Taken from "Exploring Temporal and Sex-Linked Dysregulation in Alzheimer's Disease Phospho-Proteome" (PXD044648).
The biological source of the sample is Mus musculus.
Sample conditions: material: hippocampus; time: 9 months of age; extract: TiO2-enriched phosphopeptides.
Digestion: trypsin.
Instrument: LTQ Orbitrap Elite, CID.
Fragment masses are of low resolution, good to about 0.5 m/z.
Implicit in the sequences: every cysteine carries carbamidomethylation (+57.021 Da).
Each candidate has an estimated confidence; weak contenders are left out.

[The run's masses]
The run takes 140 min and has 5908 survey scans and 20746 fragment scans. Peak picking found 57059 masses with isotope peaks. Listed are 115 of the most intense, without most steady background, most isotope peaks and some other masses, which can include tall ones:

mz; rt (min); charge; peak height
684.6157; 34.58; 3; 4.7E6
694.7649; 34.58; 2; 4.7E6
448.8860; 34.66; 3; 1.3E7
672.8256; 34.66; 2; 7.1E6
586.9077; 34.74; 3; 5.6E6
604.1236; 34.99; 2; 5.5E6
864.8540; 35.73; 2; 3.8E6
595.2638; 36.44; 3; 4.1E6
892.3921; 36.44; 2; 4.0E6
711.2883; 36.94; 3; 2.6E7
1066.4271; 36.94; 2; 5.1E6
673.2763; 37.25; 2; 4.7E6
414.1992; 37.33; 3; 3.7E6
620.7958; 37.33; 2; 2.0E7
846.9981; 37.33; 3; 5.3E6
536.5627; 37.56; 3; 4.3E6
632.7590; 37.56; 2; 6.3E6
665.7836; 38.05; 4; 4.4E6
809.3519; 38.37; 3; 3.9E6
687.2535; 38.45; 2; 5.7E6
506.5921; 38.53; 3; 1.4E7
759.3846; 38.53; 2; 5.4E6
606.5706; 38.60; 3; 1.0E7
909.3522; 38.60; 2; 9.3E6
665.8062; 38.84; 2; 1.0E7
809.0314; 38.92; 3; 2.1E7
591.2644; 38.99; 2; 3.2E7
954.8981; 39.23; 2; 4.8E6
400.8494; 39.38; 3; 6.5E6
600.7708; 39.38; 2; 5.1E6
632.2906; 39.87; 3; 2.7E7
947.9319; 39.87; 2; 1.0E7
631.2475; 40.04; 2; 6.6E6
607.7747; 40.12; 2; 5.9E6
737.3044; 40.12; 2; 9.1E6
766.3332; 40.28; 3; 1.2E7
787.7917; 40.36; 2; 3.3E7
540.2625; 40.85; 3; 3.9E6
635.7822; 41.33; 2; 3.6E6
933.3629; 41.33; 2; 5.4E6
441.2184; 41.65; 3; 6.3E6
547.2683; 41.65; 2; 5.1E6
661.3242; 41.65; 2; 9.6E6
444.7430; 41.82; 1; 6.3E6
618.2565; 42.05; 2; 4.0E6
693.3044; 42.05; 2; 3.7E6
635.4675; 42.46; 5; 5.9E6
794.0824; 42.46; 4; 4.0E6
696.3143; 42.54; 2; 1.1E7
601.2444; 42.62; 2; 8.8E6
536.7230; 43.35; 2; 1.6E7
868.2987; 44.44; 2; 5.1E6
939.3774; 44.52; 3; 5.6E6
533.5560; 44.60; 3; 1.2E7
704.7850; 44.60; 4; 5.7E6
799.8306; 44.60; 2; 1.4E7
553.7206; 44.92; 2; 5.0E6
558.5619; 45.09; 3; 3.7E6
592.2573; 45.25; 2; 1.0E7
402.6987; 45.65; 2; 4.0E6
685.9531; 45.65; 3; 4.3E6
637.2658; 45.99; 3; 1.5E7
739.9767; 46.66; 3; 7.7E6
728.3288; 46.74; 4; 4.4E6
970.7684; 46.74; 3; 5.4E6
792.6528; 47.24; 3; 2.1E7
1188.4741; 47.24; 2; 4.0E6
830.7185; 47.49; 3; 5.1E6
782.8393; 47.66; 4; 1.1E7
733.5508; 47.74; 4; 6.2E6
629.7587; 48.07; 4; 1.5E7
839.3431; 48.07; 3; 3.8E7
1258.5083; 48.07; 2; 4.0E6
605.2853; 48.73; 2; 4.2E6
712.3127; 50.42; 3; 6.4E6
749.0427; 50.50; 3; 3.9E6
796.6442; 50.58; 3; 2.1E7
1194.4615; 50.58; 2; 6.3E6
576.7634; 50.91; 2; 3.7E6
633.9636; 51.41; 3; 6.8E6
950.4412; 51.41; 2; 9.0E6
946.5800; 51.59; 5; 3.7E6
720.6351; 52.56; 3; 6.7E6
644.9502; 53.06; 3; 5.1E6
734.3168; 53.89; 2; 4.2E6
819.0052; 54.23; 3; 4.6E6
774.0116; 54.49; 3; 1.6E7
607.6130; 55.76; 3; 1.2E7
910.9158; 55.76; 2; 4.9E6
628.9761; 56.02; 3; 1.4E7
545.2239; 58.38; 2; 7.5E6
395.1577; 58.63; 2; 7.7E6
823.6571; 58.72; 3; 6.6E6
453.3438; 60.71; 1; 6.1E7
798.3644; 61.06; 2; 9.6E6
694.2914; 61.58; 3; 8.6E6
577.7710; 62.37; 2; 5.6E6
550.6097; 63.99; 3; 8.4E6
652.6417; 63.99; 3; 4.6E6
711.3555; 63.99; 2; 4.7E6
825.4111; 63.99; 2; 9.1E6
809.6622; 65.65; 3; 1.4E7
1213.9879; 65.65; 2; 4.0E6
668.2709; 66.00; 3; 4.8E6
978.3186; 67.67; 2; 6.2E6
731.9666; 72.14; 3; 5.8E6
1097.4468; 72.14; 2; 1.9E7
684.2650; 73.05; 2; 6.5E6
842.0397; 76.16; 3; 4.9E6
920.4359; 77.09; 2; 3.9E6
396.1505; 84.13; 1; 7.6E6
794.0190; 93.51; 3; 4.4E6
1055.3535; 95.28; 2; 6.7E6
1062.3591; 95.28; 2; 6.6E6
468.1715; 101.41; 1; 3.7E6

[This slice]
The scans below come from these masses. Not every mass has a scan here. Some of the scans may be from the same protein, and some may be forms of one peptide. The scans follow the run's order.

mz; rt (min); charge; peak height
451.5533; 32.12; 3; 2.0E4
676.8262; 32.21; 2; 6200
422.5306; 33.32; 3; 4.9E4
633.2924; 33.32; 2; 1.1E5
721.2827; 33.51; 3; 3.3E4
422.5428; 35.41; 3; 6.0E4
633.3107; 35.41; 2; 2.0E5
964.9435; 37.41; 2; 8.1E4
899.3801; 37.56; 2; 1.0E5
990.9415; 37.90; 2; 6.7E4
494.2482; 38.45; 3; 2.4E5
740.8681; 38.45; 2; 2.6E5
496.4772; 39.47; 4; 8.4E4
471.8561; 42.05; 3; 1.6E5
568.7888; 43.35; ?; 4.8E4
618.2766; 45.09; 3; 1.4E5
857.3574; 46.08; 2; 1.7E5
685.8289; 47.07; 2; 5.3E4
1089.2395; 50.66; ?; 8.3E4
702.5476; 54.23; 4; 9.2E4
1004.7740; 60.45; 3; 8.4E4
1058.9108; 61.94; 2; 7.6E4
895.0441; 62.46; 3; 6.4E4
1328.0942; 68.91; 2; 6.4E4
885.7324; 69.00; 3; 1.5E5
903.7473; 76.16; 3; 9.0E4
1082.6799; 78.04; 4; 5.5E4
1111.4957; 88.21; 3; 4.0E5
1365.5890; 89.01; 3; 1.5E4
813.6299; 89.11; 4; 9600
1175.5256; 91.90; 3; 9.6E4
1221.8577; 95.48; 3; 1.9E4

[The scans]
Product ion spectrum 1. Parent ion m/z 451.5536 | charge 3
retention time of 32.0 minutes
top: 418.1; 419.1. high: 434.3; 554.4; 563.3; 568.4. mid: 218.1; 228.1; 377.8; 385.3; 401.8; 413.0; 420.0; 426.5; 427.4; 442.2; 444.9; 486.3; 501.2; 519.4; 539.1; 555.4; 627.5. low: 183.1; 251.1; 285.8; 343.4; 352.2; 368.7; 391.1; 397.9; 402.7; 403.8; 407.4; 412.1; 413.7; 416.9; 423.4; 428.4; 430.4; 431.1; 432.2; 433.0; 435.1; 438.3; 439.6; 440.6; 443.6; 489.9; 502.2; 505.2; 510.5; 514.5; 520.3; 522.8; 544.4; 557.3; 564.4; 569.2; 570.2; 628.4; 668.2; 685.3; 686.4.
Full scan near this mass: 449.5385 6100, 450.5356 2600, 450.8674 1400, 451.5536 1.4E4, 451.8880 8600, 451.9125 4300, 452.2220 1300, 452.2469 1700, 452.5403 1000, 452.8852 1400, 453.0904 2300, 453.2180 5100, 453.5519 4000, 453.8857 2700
Proposed peptides:
* VKEEAKS[Phospho]PGEAK (near certain)
From: Neurofilament heavy polypeptide (Nefh, P19246)
Peak identities: 218.1 -> y2, 228.1 -> b2, 377.8 -> b7-H3PO4++, 419.1 -> precursor-H3PO4+++, 426.5 -> b7++ or b8-H3PO4++, 434.3 -> y8++, 486.3 -> b4, 501.2 -> y5, 502.2 -> y5 M+1, 519.4 -> b10-H3PO4++, 554.4 -> y10-H2O++, 563.3 -> y10++, 568.4 -> b10++, 668.2 -> y6, 685.3 -> b6

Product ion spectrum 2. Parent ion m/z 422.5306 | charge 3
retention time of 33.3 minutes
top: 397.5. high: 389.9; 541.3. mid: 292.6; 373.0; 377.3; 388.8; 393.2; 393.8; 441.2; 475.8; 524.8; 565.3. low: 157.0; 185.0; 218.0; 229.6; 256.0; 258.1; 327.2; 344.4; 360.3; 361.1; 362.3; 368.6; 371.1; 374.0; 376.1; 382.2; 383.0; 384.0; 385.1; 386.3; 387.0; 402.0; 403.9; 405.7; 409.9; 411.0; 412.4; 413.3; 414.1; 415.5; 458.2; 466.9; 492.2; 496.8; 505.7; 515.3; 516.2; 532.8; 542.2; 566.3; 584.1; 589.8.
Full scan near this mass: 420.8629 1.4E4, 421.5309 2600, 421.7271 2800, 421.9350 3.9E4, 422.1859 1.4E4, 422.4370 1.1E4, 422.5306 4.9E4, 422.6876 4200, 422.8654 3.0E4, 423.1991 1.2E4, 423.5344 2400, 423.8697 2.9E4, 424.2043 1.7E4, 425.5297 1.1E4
Proposed peptides:
* SPAEAKS[Phospho]PAEAK (near certain)
From: Neurofilament heavy polypeptide (Nefh, P19246)
Peak identities: 185.0 -> b2, 218.0 -> y2, 389.9 -> precursor-H3PO4+++, 441.2 -> y8++, 475.8 -> b10-H3PO4++, 505.7 -> y9++, 515.3 -> y5, 524.8 -> b10++, 541.3 -> y10++

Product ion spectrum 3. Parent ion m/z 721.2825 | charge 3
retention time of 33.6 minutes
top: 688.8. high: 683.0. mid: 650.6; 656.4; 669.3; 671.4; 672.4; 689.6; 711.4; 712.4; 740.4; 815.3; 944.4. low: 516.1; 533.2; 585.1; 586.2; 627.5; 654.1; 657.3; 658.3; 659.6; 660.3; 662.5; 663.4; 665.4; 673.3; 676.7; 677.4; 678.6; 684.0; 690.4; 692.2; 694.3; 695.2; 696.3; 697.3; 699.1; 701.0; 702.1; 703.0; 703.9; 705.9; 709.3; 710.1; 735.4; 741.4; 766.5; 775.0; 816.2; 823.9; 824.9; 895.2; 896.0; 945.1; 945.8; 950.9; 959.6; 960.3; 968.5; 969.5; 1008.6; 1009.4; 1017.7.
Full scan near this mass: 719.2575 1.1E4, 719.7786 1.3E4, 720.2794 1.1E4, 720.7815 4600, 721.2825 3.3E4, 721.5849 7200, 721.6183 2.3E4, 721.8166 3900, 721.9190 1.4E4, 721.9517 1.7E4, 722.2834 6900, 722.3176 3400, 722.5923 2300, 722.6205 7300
Proposed peptides: no reliable match

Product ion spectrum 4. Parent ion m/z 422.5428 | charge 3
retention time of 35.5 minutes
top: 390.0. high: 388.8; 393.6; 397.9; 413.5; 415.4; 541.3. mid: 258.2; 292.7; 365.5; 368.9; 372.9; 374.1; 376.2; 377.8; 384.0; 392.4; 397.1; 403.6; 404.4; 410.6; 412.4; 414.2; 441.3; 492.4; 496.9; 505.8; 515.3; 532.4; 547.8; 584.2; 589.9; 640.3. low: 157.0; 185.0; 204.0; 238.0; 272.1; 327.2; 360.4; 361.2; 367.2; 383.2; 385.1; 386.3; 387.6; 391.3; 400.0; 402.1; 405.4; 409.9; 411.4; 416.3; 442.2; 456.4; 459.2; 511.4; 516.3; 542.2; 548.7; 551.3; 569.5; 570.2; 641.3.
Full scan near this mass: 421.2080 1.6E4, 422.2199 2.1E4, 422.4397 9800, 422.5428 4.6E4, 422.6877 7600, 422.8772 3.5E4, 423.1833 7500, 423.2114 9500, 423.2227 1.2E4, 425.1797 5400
Proposed peptides:
* SPAEAKS[Phospho]PATVK (near certain)
From: Neurofilament heavy polypeptide (Nefh, P19246)
Peak identities: 292.7 -> b6++ or y6-H3PO4++, 327.2 -> b7-H3PO4++, 390.0 -> precursor-H3PO4+++, 393.6 -> y11+++, 411.4 -> b9-H3PO4++, 441.3 -> y8++, 496.9 -> y9-H2O++, 515.3 -> y5, 516.3 -> y5 M+1, 541.3 -> y10++

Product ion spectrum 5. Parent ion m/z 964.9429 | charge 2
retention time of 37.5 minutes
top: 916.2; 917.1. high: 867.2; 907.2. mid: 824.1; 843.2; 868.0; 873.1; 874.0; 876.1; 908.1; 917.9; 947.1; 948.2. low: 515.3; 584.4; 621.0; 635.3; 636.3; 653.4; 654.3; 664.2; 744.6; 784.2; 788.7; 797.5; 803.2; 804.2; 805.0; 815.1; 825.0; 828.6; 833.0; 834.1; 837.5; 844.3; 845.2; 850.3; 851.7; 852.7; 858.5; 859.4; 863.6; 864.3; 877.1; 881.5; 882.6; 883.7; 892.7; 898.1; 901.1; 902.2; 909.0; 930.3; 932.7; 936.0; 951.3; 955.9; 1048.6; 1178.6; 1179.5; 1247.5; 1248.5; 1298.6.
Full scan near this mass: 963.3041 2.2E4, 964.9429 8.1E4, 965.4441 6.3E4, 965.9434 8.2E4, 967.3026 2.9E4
Proposed peptides:
* S[Phospho]PAEAKSPAEAKS[Phospho]PATVK (toss-up)
* SPAEAKS[Phospho]PAEAKS[Phospho]PATVK (long shot)
Too few site-determining ions to place the modification firmly.
From: Neurofilament heavy polypeptide (Nefh, P19246)
Peak identities (top candidate): 515.3 -> y5, 584.4 -> y6-H3PO4, 636.3 -> a6, 653.4 -> b7-H3PO4, 824.1 -> y16-H2O++, 864.3 -> y8-NH3, 916.2 -> precursor-H3PO4++, 1048.6 -> b10, 1178.6 -> y11, 1179.5 -> y11 M+1, 1248.5 -> y12-NH3

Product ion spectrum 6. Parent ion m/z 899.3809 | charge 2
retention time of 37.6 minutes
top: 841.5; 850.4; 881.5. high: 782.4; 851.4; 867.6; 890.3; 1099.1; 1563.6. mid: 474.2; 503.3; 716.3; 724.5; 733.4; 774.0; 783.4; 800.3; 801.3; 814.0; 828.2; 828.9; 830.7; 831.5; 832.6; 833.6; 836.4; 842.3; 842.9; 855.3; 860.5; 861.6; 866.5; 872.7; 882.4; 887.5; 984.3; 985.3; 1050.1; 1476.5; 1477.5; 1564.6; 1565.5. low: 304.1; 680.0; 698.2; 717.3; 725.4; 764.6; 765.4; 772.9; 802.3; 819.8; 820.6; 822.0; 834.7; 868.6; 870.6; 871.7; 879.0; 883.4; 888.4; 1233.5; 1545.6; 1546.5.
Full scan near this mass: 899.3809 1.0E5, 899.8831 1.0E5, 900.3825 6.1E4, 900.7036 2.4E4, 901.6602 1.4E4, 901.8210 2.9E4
Proposed peptides:
* HPSHSTS[Phospho]PSGPGDEVAR (toss-up)
* HPSHS[Phospho]TSPSGPGDEVAR (long shot)
* HPSHST[Phospho]SPSGPGDEVAR (long shot)
Too few site-determining ions to place the modification firmly.
From: Arfaptin-2 (Arfip2, Q8K221)
Peak identities (top candidate): 304.1 -> b3-H2O, 474.2 -> y4, 716.3 -> b7-H3PO4, 717.3 -> b7-H3PO4 M+1, 733.4 -> y15-H3PO4++, 782.4 -> y15++, 800.3 -> y8, 830.7 -> y16++, 850.4 -> precursor-H3PO4++, 887.5 -> y9, 888.4 -> y9 M+1, 890.3 -> precursor-H2O++, 984.3 -> y10, 985.3 -> y10 M+1, 1476.5 -> y14, 1477.5 -> y14 M+1, 1545.6 -> y15-H2O, 1563.6 -> y15, 1564.6 -> y15 M+1

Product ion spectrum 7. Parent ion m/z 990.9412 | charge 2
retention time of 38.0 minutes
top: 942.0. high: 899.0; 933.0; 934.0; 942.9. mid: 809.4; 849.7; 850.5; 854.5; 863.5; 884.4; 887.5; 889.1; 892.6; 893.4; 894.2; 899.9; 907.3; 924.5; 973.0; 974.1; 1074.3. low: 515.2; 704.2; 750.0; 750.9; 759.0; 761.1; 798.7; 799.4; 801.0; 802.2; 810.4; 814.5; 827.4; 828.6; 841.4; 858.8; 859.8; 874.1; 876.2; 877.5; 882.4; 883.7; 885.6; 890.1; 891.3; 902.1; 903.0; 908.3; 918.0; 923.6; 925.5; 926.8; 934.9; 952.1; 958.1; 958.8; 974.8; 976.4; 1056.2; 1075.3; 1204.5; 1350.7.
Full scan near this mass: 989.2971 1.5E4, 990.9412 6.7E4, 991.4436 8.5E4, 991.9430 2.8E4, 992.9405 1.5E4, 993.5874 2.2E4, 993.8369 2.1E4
Proposed peptides:
* SPAEPKS[Phospho]PAEPKS[Phospho]PAEAK (near certain)
From: Neurofilament heavy polypeptide (Nefh, P19246)
Peak identities: 515.2 -> y5, 809.4 -> y8-H3PO4, 854.5 -> y15-H2O++, 899.0 -> y16++, 907.3 -> y8, 908.3 -> y8 M+1, 942.0 -> precursor-H3PO4++, 976.4 -> b10-H3PO4, 1074.3 -> b10, 1075.3 -> b10 M+1, 1204.5 -> y11

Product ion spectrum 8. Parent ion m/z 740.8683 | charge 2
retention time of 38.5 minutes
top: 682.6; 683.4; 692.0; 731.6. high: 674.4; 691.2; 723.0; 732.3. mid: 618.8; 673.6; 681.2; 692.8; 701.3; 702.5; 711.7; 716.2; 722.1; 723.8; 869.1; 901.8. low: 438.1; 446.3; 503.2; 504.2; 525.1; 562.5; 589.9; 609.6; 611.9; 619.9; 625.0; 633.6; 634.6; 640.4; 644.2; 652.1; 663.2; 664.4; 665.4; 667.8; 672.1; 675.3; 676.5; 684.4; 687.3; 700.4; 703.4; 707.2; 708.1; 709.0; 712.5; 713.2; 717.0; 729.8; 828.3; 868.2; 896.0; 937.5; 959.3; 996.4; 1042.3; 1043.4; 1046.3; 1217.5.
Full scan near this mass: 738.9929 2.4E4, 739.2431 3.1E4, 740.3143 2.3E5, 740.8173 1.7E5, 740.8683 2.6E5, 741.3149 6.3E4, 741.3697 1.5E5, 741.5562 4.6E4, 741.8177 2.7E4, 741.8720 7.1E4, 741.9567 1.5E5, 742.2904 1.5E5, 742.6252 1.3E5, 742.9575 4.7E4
Proposed peptides:
* EEVKS[Phospho]PVKEEVK (near certain)
From: Neurofilament heavy polypeptide (Nefh, P19246)
Peak identities: 611.9 -> y10++, 676.5 -> y11++, 692.0 -> precursor-H3PO4++, 731.6 -> y6

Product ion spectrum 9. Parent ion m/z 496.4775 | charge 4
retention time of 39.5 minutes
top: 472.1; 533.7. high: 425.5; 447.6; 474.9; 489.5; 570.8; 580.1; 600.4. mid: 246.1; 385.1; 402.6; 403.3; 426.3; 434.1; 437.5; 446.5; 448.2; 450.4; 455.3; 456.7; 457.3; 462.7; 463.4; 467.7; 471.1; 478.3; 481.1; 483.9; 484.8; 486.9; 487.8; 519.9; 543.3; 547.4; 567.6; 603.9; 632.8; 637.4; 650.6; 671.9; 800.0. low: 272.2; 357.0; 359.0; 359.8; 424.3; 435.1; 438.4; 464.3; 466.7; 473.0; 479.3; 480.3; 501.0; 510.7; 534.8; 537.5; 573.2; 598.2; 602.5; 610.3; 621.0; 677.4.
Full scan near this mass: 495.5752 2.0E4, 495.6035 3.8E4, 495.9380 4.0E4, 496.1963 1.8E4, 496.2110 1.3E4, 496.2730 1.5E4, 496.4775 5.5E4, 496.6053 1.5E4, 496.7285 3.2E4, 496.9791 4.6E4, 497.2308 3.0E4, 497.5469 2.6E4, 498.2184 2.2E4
Proposed peptides:
* SPAEPKS[Phospho]PAEAKS[Phospho]PAEVK (very likely)
* S[Phospho]PAEPKSPAEAKS[Phospho]PAEVK (long shot)
Too few site-determining ions to place the modification firmly.
From: Neurofilament heavy polypeptide (Nefh, P19246)
Peak identities (top candidate): 246.1 -> y2, 385.1 -> b4, 424.3 -> b9-H3PO4++, 425.5 -> b12+++, 455.3 -> y8++, 471.1 -> y9-H3PO4++, 472.1 -> precursor-H3PO4++++, 519.9 -> y9++, 533.7 -> y14+++, 543.3 -> y5, 580.1 -> b16+++, 600.4 -> y16+++, 603.9 -> y11++, 610.3 -> b6, 671.9 -> b13-H3PO4++, 800.0 -> y14++

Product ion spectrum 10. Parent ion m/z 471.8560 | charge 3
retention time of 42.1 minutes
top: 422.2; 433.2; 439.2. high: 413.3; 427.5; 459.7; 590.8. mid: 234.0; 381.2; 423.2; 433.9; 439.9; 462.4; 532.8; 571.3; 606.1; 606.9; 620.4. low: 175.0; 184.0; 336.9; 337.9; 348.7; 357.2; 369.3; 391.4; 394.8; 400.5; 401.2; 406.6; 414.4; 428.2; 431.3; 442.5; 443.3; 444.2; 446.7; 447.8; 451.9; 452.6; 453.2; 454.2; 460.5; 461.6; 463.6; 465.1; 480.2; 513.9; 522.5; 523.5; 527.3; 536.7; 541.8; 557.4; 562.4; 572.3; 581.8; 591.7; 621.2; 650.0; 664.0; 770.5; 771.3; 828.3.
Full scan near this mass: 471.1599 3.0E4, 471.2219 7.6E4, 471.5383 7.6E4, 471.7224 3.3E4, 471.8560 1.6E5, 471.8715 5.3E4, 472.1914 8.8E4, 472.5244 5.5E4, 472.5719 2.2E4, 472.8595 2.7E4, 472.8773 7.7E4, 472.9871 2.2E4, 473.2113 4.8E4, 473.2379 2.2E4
Proposed peptides:
* SSS[Phospho]ISS[Phospho]IDKDSK (toss-up)
* SSS[Phospho]IS[Phospho]SIDKDSK (long shot)
* SSS[Phospho]ISSIDKDS[Phospho]K (long shot)
Too few site-determining ions to place the modification firmly.
From: Syntaxin-binding protein 5-like (Stxbp5l, Q5DQR4)
Peak identities (top candidate): 234.0 -> y2, 357.2 -> b4-H3PO4, 431.3 -> y8-H3PO4++, 439.2 -> precursor-H3PO4+++, 480.2 -> y8++, 536.7 -> y9++, 541.8 -> b10-H3PO4++, 571.3 -> y10-H3PO4++, 590.8 -> b10++, 620.4 -> y10++

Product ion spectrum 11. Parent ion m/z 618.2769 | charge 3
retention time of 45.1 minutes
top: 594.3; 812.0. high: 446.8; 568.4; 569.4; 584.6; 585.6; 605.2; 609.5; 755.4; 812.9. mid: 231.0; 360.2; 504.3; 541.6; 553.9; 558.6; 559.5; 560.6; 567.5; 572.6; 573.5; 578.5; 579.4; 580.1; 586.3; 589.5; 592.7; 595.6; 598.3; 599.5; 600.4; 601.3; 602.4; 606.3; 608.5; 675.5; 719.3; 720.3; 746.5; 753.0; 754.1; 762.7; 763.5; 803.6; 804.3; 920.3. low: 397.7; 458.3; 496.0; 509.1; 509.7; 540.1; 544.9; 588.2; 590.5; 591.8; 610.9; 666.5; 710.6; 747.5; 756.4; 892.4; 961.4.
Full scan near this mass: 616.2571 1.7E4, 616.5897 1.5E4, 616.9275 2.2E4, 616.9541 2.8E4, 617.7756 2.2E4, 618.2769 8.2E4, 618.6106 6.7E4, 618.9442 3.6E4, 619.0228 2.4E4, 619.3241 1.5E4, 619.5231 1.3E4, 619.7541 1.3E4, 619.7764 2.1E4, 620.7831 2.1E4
Proposed peptides:
* TELCENVDPNS[Phospho]PAAKK (very likely)
From: Metabotropic glutamate receptor 7 (Grm7, Q68ED2)
Peak identities: 231.0 -> b2, 397.7 -> y8-H3PO4++, 446.8 -> y8++, 553.9 -> y10++, 584.6 -> y15+++, 605.2 -> a5, 610.9 -> y11++, 675.5 -> y12++, 755.4 -> y13++, 812.0 -> y14++, 892.4 -> y8, 961.4 -> b8

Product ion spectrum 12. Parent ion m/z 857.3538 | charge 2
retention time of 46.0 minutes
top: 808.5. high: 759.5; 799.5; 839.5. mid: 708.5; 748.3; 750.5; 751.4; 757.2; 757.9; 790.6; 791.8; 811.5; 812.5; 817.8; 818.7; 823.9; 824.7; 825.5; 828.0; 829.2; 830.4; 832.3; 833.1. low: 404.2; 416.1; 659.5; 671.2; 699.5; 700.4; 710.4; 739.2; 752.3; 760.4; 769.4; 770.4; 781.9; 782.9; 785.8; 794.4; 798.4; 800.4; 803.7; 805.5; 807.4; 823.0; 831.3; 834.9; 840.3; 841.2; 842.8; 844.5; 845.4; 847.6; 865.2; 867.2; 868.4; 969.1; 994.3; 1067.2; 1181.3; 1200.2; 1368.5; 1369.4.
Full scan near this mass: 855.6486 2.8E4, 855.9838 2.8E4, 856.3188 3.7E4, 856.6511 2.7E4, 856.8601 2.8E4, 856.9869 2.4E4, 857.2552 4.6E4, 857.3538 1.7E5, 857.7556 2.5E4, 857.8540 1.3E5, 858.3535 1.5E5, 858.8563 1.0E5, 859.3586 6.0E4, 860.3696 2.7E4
Proposed peptides:
* SLSGSTNTVS[Phospho]S[Phospho]EGVTK (likely)
* SLSGSTNTVS[Phospho]SEGVT[Phospho]K (long shot)
Too few site-determining ions to place the modification firmly.
From: Syntaxin-binding protein 5-like (Stxbp5l, Q5DQR4)
Peak identities (top candidate): 748.3 -> b8, 757.2 -> y14++, 769.4 -> y7-H3PO4, 808.5 -> precursor-H3PO4++, 830.4 -> b9-NH3, 831.3 -> b9-NH3 M+1, 847.6 -> b9, 867.2 -> y7, 868.4 -> y8-H3PO4, 1368.5 -> b14-H3PO4

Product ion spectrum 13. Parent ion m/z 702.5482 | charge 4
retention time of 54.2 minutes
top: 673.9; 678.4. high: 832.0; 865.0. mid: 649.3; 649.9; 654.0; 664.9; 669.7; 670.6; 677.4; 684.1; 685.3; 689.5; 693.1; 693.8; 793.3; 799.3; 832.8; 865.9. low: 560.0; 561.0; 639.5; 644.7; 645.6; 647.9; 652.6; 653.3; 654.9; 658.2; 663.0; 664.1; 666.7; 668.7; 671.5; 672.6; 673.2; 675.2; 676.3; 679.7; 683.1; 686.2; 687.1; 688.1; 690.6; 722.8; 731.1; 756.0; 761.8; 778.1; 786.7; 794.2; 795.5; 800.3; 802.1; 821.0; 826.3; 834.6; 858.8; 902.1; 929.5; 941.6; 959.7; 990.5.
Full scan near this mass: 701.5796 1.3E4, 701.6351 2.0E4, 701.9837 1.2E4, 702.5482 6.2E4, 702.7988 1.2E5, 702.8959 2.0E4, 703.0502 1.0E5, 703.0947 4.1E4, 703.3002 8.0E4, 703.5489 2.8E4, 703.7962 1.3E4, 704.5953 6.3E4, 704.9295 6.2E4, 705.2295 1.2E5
Proposed peptides:
* NT[Phospho]VDLVNTHHLHSSS[Phospho]DDEDDRLK (long shot)
* NT[Phospho]VDLVNTHHLHSS[Phospho]SDDEDDRLK (long shot)
* NT[Phospho]VDLVNTHHLHS[Phospho]SSDDEDDRLK (long shot)
* NTVDLVNTHHLHS[Phospho]SS[Phospho]DDEDDRLK (long shot)
Too few site-determining ions to place the modification firmly.
From: Serine/threonine-protein phosphatase 6 regulatory subunit 1 (Ppp6r1, Q7TSI3), if the peptide is right
Peak identities (top candidate): 654.0 -> b11-H2O++, 673.9 -> y11++, 678.4 -> precursor-H3PO4++++, 799.3 -> y13++ or y20-H2O+++

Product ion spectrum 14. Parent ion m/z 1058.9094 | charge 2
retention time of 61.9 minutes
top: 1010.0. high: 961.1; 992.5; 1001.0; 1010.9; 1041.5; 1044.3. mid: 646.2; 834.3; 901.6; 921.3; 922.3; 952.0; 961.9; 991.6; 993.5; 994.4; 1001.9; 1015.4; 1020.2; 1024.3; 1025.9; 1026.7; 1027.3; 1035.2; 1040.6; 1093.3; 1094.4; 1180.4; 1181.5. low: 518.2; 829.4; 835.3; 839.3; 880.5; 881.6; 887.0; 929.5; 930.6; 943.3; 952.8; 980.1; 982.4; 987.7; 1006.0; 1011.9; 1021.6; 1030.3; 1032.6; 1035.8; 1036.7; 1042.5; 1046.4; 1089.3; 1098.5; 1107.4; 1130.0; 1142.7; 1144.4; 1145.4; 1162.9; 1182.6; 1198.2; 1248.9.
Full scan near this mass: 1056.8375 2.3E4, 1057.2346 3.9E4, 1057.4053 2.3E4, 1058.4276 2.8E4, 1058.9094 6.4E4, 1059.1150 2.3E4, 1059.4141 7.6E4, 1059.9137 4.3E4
Proposed peptides:
* SATLS[Phospho]S[Phospho]TESTASGMQDEVR (long shot)
* SATLS[Phospho]ST[Phospho]ESTASGMQDEVR (long shot)
* SATLSS[Phospho]T[Phospho]ESTASGMQDEVR (long shot)
Too few site-determining ions to place the modification firmly.
From: A-kinase anchor protein 12 (Akap12, Q9WTQ5), if the peptide is right
Peak identities (top candidate): 518.2 -> y4, 646.2 -> y5, 834.3 -> y7, 835.3 -> y7 M+1, 839.3 -> b8-H3PO4, 921.3 -> y8, 922.3 -> y8 M+1, 992.5 -> y9, 993.5 -> y9 M+1, 1010.0 -> precursor-H3PO4++, 1024.3 -> b9, 1027.3 -> b10-H3PO4, 1093.3 -> y10, 1094.4 -> y10 M+1, 1098.5 -> b11-H3PO4, 1180.4 -> y11, 1181.5 -> y11 M+1

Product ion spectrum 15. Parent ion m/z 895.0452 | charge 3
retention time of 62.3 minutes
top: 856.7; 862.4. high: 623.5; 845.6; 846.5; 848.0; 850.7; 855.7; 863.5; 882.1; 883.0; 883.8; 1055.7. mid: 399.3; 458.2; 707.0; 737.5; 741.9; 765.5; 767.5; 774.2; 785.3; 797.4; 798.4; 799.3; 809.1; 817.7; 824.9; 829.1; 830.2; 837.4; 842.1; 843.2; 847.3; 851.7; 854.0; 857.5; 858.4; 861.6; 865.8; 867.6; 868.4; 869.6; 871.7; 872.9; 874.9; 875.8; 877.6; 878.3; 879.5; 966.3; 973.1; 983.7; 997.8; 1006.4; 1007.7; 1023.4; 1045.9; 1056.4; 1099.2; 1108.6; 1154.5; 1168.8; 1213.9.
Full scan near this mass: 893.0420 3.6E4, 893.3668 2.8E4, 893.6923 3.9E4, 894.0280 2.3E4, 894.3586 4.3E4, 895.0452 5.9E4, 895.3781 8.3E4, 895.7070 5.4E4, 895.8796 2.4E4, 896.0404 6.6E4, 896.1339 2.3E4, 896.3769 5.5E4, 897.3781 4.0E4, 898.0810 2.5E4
Proposed peptides:
* QETQSPTMSPLAS[Phospho]PPSS[Phospho]PPHYQR (toss-up)
* QETQS[Phospho]PTMSPLASPPSS[Phospho]PPHYQR (long shot)
* QETQSPTMSPLAS[Phospho]PPS[Phospho]SPPHYQR (long shot)
* QETQS[Phospho]PTMS[Phospho]PLASPPSSPPHYQR (long shot)
Too few site-determining ions to place the modification firmly.
From: RalBP1-associated Eps domain-containing protein 2 (Reps2, Q80XA6), if the peptide is right
Peak identities (top candidate): 399.3 -> y6++, 623.5 -> y10++, 707.0 -> y11++, 797.4 -> y6, 798.4 -> y6 M+1, 842.1 -> y15-H3PO4++, 847.3 -> y14++, 862.4 -> precursor-H3PO4+++, 882.1 -> y15-H2O++, 1055.7 -> y18++, 1099.2 -> y19++, 1213.9 -> y21++

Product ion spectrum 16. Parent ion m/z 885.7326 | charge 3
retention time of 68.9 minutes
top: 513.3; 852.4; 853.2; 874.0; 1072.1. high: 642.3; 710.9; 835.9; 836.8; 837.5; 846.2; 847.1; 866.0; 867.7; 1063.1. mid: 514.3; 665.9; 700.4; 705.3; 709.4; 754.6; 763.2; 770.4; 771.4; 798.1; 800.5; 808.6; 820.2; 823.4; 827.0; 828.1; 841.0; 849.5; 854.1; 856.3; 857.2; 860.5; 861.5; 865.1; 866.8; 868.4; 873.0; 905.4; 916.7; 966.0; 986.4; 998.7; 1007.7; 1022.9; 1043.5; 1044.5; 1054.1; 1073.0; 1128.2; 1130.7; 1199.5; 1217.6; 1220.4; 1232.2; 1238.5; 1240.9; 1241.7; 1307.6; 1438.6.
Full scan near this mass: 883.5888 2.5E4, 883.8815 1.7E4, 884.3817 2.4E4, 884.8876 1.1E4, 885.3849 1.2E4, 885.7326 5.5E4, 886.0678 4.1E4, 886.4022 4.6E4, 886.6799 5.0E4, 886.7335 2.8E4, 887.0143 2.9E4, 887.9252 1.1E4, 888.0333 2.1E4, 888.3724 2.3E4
Proposed peptides:
* TNS[Phospho]PDLDSQSLSLSSGTDQEPLQR (very likely)
* T[Phospho]NSPDLDSQSLSLSSGTDQEPLQR (long shot)
Too few site-determining ions to place the modification firmly.
From: Isoform 4 of Actin-binding LIM protein 2 (Ablim2, Q8BL65-4) (or a close relative)
Peak identities (top candidate): 513.3 -> y4, 514.3 -> y4 M+1, 642.3 -> y5, 665.9 -> y12++, 700.4 -> y13-H2O++, 709.4 -> y13++, 710.9 -> b13-H2O++, 763.2 -> b14++, 770.4 -> y6, 771.4 -> y6 M+1, 823.4 -> b7, 836.8 -> b17-H3PO4++, 853.2 -> precursor-H3PO4+++, 868.4 -> y7-NH3, 986.4 -> y8, 1007.7 -> b19++, 1043.5 -> y9, 1044.5 -> y9 M+1, 1063.1 -> b20-H2O++, 1072.1 -> b20++, 1128.2 -> b22-H3PO4++ or y21-H2O++, 1130.7 -> y10, 1199.5 -> y11-H2O, 1217.6 -> y11, 1220.4 -> b11-H2O or y22++, 1232.2 -> b23-H2O++, 1238.5 -> b11, 1240.9 -> b23++, 1438.6 -> b13

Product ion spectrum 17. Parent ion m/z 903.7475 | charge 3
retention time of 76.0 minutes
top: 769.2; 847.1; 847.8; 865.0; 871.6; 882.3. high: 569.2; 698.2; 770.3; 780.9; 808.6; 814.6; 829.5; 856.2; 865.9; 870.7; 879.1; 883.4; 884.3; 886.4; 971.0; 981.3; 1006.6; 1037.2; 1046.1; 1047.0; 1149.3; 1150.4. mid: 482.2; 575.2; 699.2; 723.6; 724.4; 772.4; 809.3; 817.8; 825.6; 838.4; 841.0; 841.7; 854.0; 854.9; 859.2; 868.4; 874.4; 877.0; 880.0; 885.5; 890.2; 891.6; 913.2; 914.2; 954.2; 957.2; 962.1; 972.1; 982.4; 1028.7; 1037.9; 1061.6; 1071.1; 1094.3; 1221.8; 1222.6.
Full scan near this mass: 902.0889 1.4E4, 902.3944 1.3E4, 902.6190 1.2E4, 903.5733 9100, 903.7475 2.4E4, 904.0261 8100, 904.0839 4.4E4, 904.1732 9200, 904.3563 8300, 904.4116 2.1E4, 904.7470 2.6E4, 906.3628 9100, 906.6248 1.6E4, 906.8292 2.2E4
Proposed peptides:
* LGPPSS[Phospho]PSAADKEENPAVLAESCFR (likely)
* LGPPS[Phospho]SPSAADKEENPAVLAESCFR (long shot)
Too few site-determining ions to place the modification firmly.
From: Protein EFR3 homolog A (Efr3a, Q8BG67)
Peak identities (top candidate): 482.2 -> y3, 569.2 -> y4, 575.2 -> y10++, 698.2 -> y5, 699.2 -> y5 M+1, 769.2 -> y6, 770.3 -> y6 M+1, 780.9 -> b15++, 825.6 -> y14++, 829.5 -> b16++, 847.1 -> y23+++, 865.0 -> b17++, 870.7 -> precursor-H3PO4+++, 874.4 -> b9, 882.3 -> y7, 883.4 -> y7 M+1, 954.2 -> y17++, 971.0 -> b19++, 981.3 -> y8, 982.4 -> y8 M+1, 1006.6 -> b20++, 1046.1 -> y19++, 1071.1 -> b21++, 1149.3 -> y10, 1150.4 -> y10 M+1

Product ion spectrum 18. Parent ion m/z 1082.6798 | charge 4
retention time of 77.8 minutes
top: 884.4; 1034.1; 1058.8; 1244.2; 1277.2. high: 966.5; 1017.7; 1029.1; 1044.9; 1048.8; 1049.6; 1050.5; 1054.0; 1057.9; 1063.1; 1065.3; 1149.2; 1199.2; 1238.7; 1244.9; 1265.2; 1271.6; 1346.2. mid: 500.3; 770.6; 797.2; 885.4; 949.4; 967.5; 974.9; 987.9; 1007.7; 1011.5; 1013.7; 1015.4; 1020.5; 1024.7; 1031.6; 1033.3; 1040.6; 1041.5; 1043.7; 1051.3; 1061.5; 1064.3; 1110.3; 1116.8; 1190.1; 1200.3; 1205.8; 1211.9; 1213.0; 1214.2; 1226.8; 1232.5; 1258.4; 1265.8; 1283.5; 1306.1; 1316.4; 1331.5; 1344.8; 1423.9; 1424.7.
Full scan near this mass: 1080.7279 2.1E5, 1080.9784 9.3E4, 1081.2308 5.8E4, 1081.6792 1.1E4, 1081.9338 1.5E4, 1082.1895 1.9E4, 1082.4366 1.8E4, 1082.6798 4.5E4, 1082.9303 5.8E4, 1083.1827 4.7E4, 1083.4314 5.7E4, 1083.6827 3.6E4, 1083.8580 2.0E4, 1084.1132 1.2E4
Proposed peptides:
* EADALPASTQEQDQAHGS[Phospho]SS[Phospho]PEPAGS[Phospho]PSEGEGVSTWESFK (long shot)
* EADALPAS[Phospho]TQEQDQAHGSSS[Phospho]PEPAGS[Phospho]PSEGEGVSTWESFK (long shot)
* EADALPASTQEQDQAHGSS[Phospho]S[Phospho]PEPAGS[Phospho]PSEGEGVSTWESFK (long shot)
* EADALPASTQEQDQAHGSSS[Phospho]PEPAGS[Phospho]PS[Phospho]EGEGVSTWESFK (long shot)
Too few site-determining ions to place the modification firmly.
From: A-kinase anchor protein 12 (Akap12, Q9WTQ5), if the peptide is right
Peak identities (top candidate): 500.3 -> b5, 797.2 -> y6, 884.4 -> y7, 885.4 -> y7 M+1, 1040.6 -> y9, 1057.9 -> precursor-H3PO4++++, 1190.1 -> b22-H2O++, 1199.2 -> b22++, 1226.8 -> y11, 1244.9 -> y34+++, 1277.2 -> y35+++, 1346.2 -> b26-H3PO4++, 1424.7 -> y13-H2O

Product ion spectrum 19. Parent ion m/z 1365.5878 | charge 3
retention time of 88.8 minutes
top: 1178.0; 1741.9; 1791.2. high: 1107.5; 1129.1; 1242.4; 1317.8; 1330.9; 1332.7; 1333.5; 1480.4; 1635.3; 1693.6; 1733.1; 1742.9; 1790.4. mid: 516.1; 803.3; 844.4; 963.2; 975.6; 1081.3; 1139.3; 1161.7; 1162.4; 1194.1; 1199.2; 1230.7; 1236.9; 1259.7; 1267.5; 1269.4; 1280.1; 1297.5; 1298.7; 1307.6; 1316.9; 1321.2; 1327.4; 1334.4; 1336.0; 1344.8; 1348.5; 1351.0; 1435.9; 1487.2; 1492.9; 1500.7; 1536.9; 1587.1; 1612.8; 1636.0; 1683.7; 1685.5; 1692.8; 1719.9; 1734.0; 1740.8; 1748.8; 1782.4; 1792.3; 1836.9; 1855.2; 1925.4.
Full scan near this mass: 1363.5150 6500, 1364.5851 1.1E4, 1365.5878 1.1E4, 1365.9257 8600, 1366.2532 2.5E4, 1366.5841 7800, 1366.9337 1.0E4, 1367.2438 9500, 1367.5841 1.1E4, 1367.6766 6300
Proposed peptides:
* DSALEPVNGEVMDAALKPS[Phospho]LTTEDEDSTS[Phospho]EGLEEDLK (long shot)
* DSALEPVNGEVMDAALKPS[Phospho]LTTEDEDS[Phospho]TSEGLEEDLK (long shot)
* DSALEPVNGEVMDAALKPSLTTEDEDS[Phospho]TS[Phospho]EGLEEDLK (long shot)
* DSALEPVNGEVMDAALKPS[Phospho]LTTEDEDST[Phospho]SEGLEEDLK (long shot)
Too few site-determining ions to place the modification firmly.
From: Soluble lamin-associated protein of 75 kDa (Fam169a, Q5XG69), if the peptide is right
Peak identities (top candidate): 516.1 -> b5, 803.3 -> y7, 1161.7 -> y31+++, 1178.0 -> y20++, 1194.1 -> y32+++, 1242.4 -> y21++, 1327.4 -> y36+++, 1332.7 -> precursor-H3PO4+++, 1492.9 -> y26++, 1612.8 -> b16, 1635.3 -> y29++, 1740.8 -> b17, 1741.9 -> y31++, 1790.4 -> y32++, 1855.2 -> y33++

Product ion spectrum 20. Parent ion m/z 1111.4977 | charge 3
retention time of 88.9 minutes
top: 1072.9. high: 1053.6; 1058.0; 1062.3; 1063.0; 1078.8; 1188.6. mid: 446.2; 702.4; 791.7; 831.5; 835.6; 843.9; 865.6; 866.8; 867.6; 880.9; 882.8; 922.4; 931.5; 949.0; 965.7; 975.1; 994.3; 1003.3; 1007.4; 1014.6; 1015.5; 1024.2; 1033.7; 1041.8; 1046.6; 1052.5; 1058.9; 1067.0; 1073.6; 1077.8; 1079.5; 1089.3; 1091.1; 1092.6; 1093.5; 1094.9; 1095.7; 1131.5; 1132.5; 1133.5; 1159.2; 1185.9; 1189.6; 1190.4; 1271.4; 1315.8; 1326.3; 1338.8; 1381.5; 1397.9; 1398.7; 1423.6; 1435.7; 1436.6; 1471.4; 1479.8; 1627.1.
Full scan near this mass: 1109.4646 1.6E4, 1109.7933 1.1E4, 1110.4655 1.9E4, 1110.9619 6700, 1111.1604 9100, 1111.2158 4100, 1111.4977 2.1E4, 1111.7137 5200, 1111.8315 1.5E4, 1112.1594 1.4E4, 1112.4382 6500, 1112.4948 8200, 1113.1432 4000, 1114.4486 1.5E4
Proposed peptides:
* KLES[Phospho]PPPSTNPFLEDETT[Phospho]PEMEELALEK with an M+1 precursor (toss-up)
* KLES[Phospho]PPPSTNPFLEDET[Phospho]TPEMEELALEK with an M+1 precursor (long shot)
* KLESPPPS[Phospho]TNPFLEDETT[Phospho]PEMEELALEK with an M+1 precursor (long shot)
Too few site-determining ions to place the modification firmly.
From: Vacuolar protein sorting-associated protein 53 homolog (Vps53, Q8CCB4)
Peak identities (top candidate): 702.4 -> y6, 831.5 -> y7, 882.8 -> b16-H3PO4++, 931.5 -> b16++, 1033.7 -> b10-H3PO4, 1052.5 -> y17++, 1072.9 -> b18++, 1073.6 -> y9-H2O, 1078.8 -> precursor-H3PO4+++, 1131.5 -> b10, 1132.5 -> b10 M+1, 1188.6 -> y10, 1189.6 -> y10 M+1, 1315.8 -> b22++, 1397.9 -> y24++, 1423.6 -> b25-H3PO4++, 1436.6 -> b24++, 1479.8 -> b26-H3PO4++

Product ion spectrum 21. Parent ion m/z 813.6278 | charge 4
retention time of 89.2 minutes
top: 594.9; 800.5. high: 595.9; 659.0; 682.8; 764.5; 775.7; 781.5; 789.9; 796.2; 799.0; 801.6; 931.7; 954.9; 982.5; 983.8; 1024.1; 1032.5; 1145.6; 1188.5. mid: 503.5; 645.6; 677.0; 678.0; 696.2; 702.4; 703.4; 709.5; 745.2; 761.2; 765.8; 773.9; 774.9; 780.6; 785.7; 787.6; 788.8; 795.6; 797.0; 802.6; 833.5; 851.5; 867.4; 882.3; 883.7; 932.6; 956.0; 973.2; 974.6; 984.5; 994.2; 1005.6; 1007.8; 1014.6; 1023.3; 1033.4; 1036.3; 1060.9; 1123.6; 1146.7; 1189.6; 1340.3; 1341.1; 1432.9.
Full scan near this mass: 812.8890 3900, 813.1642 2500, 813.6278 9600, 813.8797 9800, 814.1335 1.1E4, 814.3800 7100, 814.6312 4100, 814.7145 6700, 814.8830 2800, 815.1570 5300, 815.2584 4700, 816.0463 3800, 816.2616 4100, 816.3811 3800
Proposed peptides:
* KLES[Phospho]PPPSTNPFLEDETTPEMEELALEK (likely)
* KLESPPPS[Phospho]TNPFLEDETTPEMEELALEK (long shot)
* KLESPPPST[Phospho]NPFLEDETTPEMEELALEK (long shot)
Too few site-determining ions to place the modification firmly.
From: Vacuolar protein sorting-associated protein 53 homolog (Vps53, Q8CCB4)
Peak identities (top candidate): 594.9 -> y10++, 702.4 -> y6, 800.5 -> b14-H2O++, 882.3 -> y15++ or b16-H3PO4++, 931.7 -> b16++, 983.8 -> b18-H3PO4++, 1032.5 -> b18++, 1060.9 -> y18++, 1145.6 -> b20++, 1188.5 -> y10, 1189.6 -> y10 M+1, 1340.3 -> b23++

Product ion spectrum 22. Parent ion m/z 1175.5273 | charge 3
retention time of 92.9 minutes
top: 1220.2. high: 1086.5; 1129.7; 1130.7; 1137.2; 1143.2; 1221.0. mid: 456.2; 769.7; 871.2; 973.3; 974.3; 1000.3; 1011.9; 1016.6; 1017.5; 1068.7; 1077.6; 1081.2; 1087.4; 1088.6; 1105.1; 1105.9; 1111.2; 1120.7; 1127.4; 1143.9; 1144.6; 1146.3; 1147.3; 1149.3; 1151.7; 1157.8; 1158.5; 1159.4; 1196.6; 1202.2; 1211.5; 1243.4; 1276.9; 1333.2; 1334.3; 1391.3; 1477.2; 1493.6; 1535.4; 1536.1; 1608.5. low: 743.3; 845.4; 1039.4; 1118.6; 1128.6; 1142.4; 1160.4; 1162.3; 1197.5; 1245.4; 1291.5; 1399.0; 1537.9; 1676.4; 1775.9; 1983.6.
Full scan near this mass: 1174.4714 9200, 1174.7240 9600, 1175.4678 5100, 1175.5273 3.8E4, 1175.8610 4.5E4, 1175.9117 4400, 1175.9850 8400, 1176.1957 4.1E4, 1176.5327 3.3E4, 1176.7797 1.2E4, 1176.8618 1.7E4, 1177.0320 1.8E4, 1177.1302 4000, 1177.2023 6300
Proposed peptides:
* LQCDVEDIIT[Phospho]PEPETS[Phospho]PPFPDLSSQLPPSR (likely)
* LQCDVEDIIT[Phospho]PEPET[Phospho]SPPFPDLSSQLPPSR (long shot)
Too few site-determining ions to place the modification firmly.
From: Syntaxin-binding protein 5-like (Stxbp5l, Q5DQR4)
Peak identities (top candidate): 456.2 -> y4, 769.7 -> y14++, 973.3 -> b8, 974.3 -> b8 M+1, 1016.6 -> y18++, 1086.5 -> b9, 1087.4 -> b9 M+1, 1120.7 -> y20-H2O++, 1129.7 -> y20++, 1143.2 -> precursor-H3PO4+++, 1196.6 -> y11, 1197.5 -> y11 M+1, 1220.2 -> y21++, 1276.9 -> y22++, 1333.2 -> y23++, 1493.6 -> b12, 1535.4 -> b26++, 1537.9 -> y14

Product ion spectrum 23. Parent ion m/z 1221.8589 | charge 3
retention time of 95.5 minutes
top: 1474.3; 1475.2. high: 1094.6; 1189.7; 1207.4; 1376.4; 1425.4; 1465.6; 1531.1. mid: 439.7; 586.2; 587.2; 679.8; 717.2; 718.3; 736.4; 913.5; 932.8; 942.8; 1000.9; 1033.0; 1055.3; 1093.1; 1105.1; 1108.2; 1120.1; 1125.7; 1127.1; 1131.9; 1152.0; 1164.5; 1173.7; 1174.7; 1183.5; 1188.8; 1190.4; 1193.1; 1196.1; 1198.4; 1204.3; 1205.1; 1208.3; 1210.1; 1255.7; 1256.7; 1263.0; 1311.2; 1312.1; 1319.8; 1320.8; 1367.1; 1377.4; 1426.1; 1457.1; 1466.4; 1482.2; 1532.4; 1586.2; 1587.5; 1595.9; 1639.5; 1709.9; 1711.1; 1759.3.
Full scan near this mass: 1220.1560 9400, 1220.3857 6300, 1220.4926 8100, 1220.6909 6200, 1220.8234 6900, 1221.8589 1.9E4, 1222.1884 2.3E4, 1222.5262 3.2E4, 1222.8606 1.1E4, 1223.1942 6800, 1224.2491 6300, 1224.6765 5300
Proposed peptides:
* [Acetyl]-MITSELPVLQDS[Phospho]TNETTAHSDAGS[Phospho]ELEETEVK (long shot)
* [Acetyl]-MITSELPVLQDSTNETTAHS[Phospho]DAGS[Phospho]ELEETEVK (long shot)
* [Acetyl]-MITSELPVLQDSTNET[Phospho]TAHSDAGS[Phospho]ELEETEVK (long shot)
* [Acetyl]-MITSELPVLQDST[Phospho]NETTAHSDAGS[Phospho]ELEETEVK (long shot)
Too few site-determining ions to place the modification firmly.
From: Cohesin subunit SA-1 (Stag1, Q9D3E6), if the peptide is right
Peak identities (top candidate): 586.2 -> b5-H2O, 717.2 -> b6 or y6-NH3, 913.5 -> b8, 942.8 -> y17++ or b17-H3PO4++, 1093.1 -> y29+++, 1164.5 -> y31+++, 1173.7 -> y11-H3PO4, 1183.5 -> y10-NH3 or b22-H3PO4++, 1198.4 -> y21++, 1255.7 -> y22++, 1319.8 -> y23++, 1367.1 -> y24-H2O++, 1376.4 -> y24++, 1425.4 -> y26-H3PO4++ or y25++, 1474.3 -> y26++, 1531.1 -> y27++, 1709.9 -> b30++, 1759.3 -> b31++

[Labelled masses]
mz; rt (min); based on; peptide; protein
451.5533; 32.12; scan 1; VKEEAKS[Phospho]PGEAK; Nefh
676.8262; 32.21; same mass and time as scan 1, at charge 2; VKEEAKS[Phospho]PGEAK; Nefh
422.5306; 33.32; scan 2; SPAEAKS[Phospho]PAEAK; Nefh
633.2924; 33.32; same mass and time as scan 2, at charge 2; SPAEAKS[Phospho]PAEAK; Nefh
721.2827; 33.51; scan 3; unassigned; -
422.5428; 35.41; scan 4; SPAEAKS[Phospho]PATVK; Nefh
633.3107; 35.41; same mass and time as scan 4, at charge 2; SPAEAKS[Phospho]PATVK; Nefh
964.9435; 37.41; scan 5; S[Phospho]PAEAKSPAEAKS[Phospho]PATVK (site uncertain); Nefh
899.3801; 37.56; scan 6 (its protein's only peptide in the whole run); HPSHSTS[Phospho]PSGPGDEVAR (site uncertain); Arfip2 (rests on one peptide)
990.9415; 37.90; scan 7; SPAEPKS[Phospho]PAEPKS[Phospho]PAEAK; Nefh
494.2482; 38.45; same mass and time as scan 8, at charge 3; EEVKS[Phospho]PVKEEVK; Nefh
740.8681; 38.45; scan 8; EEVKS[Phospho]PVKEEVK; Nefh
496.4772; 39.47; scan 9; SPAEPKS[Phospho]PAEAKS[Phospho]PAEVK (site uncertain); Nefh
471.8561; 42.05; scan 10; SSS[Phospho]ISS[Phospho]IDKDSK (site uncertain); Stxbp5l
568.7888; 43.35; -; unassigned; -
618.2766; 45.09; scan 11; TELCENVDPNS[Phospho]PAAKK; Grm7
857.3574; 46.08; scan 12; SLSGSTNTVS[Phospho]S[Phospho]EGVTK (site uncertain); Stxbp5l
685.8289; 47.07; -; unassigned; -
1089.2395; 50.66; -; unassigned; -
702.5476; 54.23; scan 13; NT[Phospho]VDLVNTHHLHSSS[Phospho]DDEDDRLK (only a guess); Ppp6r1, if the peptide is right
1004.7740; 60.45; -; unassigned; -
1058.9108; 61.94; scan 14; SATLS[Phospho]S[Phospho]TESTASGMQDEVR (only a guess); Akap12, if the peptide is right
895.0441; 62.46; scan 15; QETQSPTMSPLAS[Phospho]PPSS[Phospho]PPHYQR (uncertain); Reps2, if the peptide is right
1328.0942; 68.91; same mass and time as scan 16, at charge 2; TNS[Phospho]PDLDSQSLSLSSGTDQEPLQR (site uncertain); Ablim2 (or a close relative)
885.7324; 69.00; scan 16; TNS[Phospho]PDLDSQSLSLSSGTDQEPLQR (site uncertain); Ablim2 (or a close relative)
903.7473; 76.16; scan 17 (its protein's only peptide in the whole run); LGPPSS[Phospho]PSAADKEENPAVLAESCFR (site uncertain); Efr3a (rests on one peptide)
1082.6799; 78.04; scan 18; EADALPASTQEQDQAHGS[Phospho]SS[Phospho]PEPAGS[Phospho]PSEGEGVSTWESFK (only a guess); Akap12, if the peptide is right
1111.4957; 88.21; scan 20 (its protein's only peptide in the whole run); KLES[Phospho]PPPSTNPFLEDETT[Phospho]PEMEELALEK with an M+1 precursor (site uncertain); Vps53 (rests on one peptide)
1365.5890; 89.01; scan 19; DSALEPVNGEVMDAALKPS[Phospho]LTTEDEDSTS[Phospho]EGLEEDLK (only a guess); Fam169a, if the peptide is right
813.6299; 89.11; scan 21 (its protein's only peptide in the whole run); KLES[Phospho]PPPSTNPFLEDETTPEMEELALEK (site uncertain); Vps53 (rests on one peptide)
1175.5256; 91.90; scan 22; LQCDVEDIIT[Phospho]PEPETS[Phospho]PPFPDLSSQLPPSR (site uncertain); Stxbp5l
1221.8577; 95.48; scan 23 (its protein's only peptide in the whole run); [Acetyl]-MITSELPVLQDS[Phospho]TNETTAHSDAGS[Phospho]ELEETEVK (only a guess); Stag1, if the peptide is right (rests on one peptide)

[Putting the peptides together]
- Scans 1, 2, 4, 5, 7, 8 and 9: 7 peptides of Neurofilament heavy polypeptide (Nefh, P19246). These scans cover residues 517-528, 559-576, 601-612, 625-642, 685-702 and 884-895 of its 1090 residues.
- Scans 10, 12 and 22: 3 peptides of Syntaxin-binding protein 5-like (Stxbp5l, Q5DQR4). These scans cover residues 558-603 and 817-828 of its 1185 residues.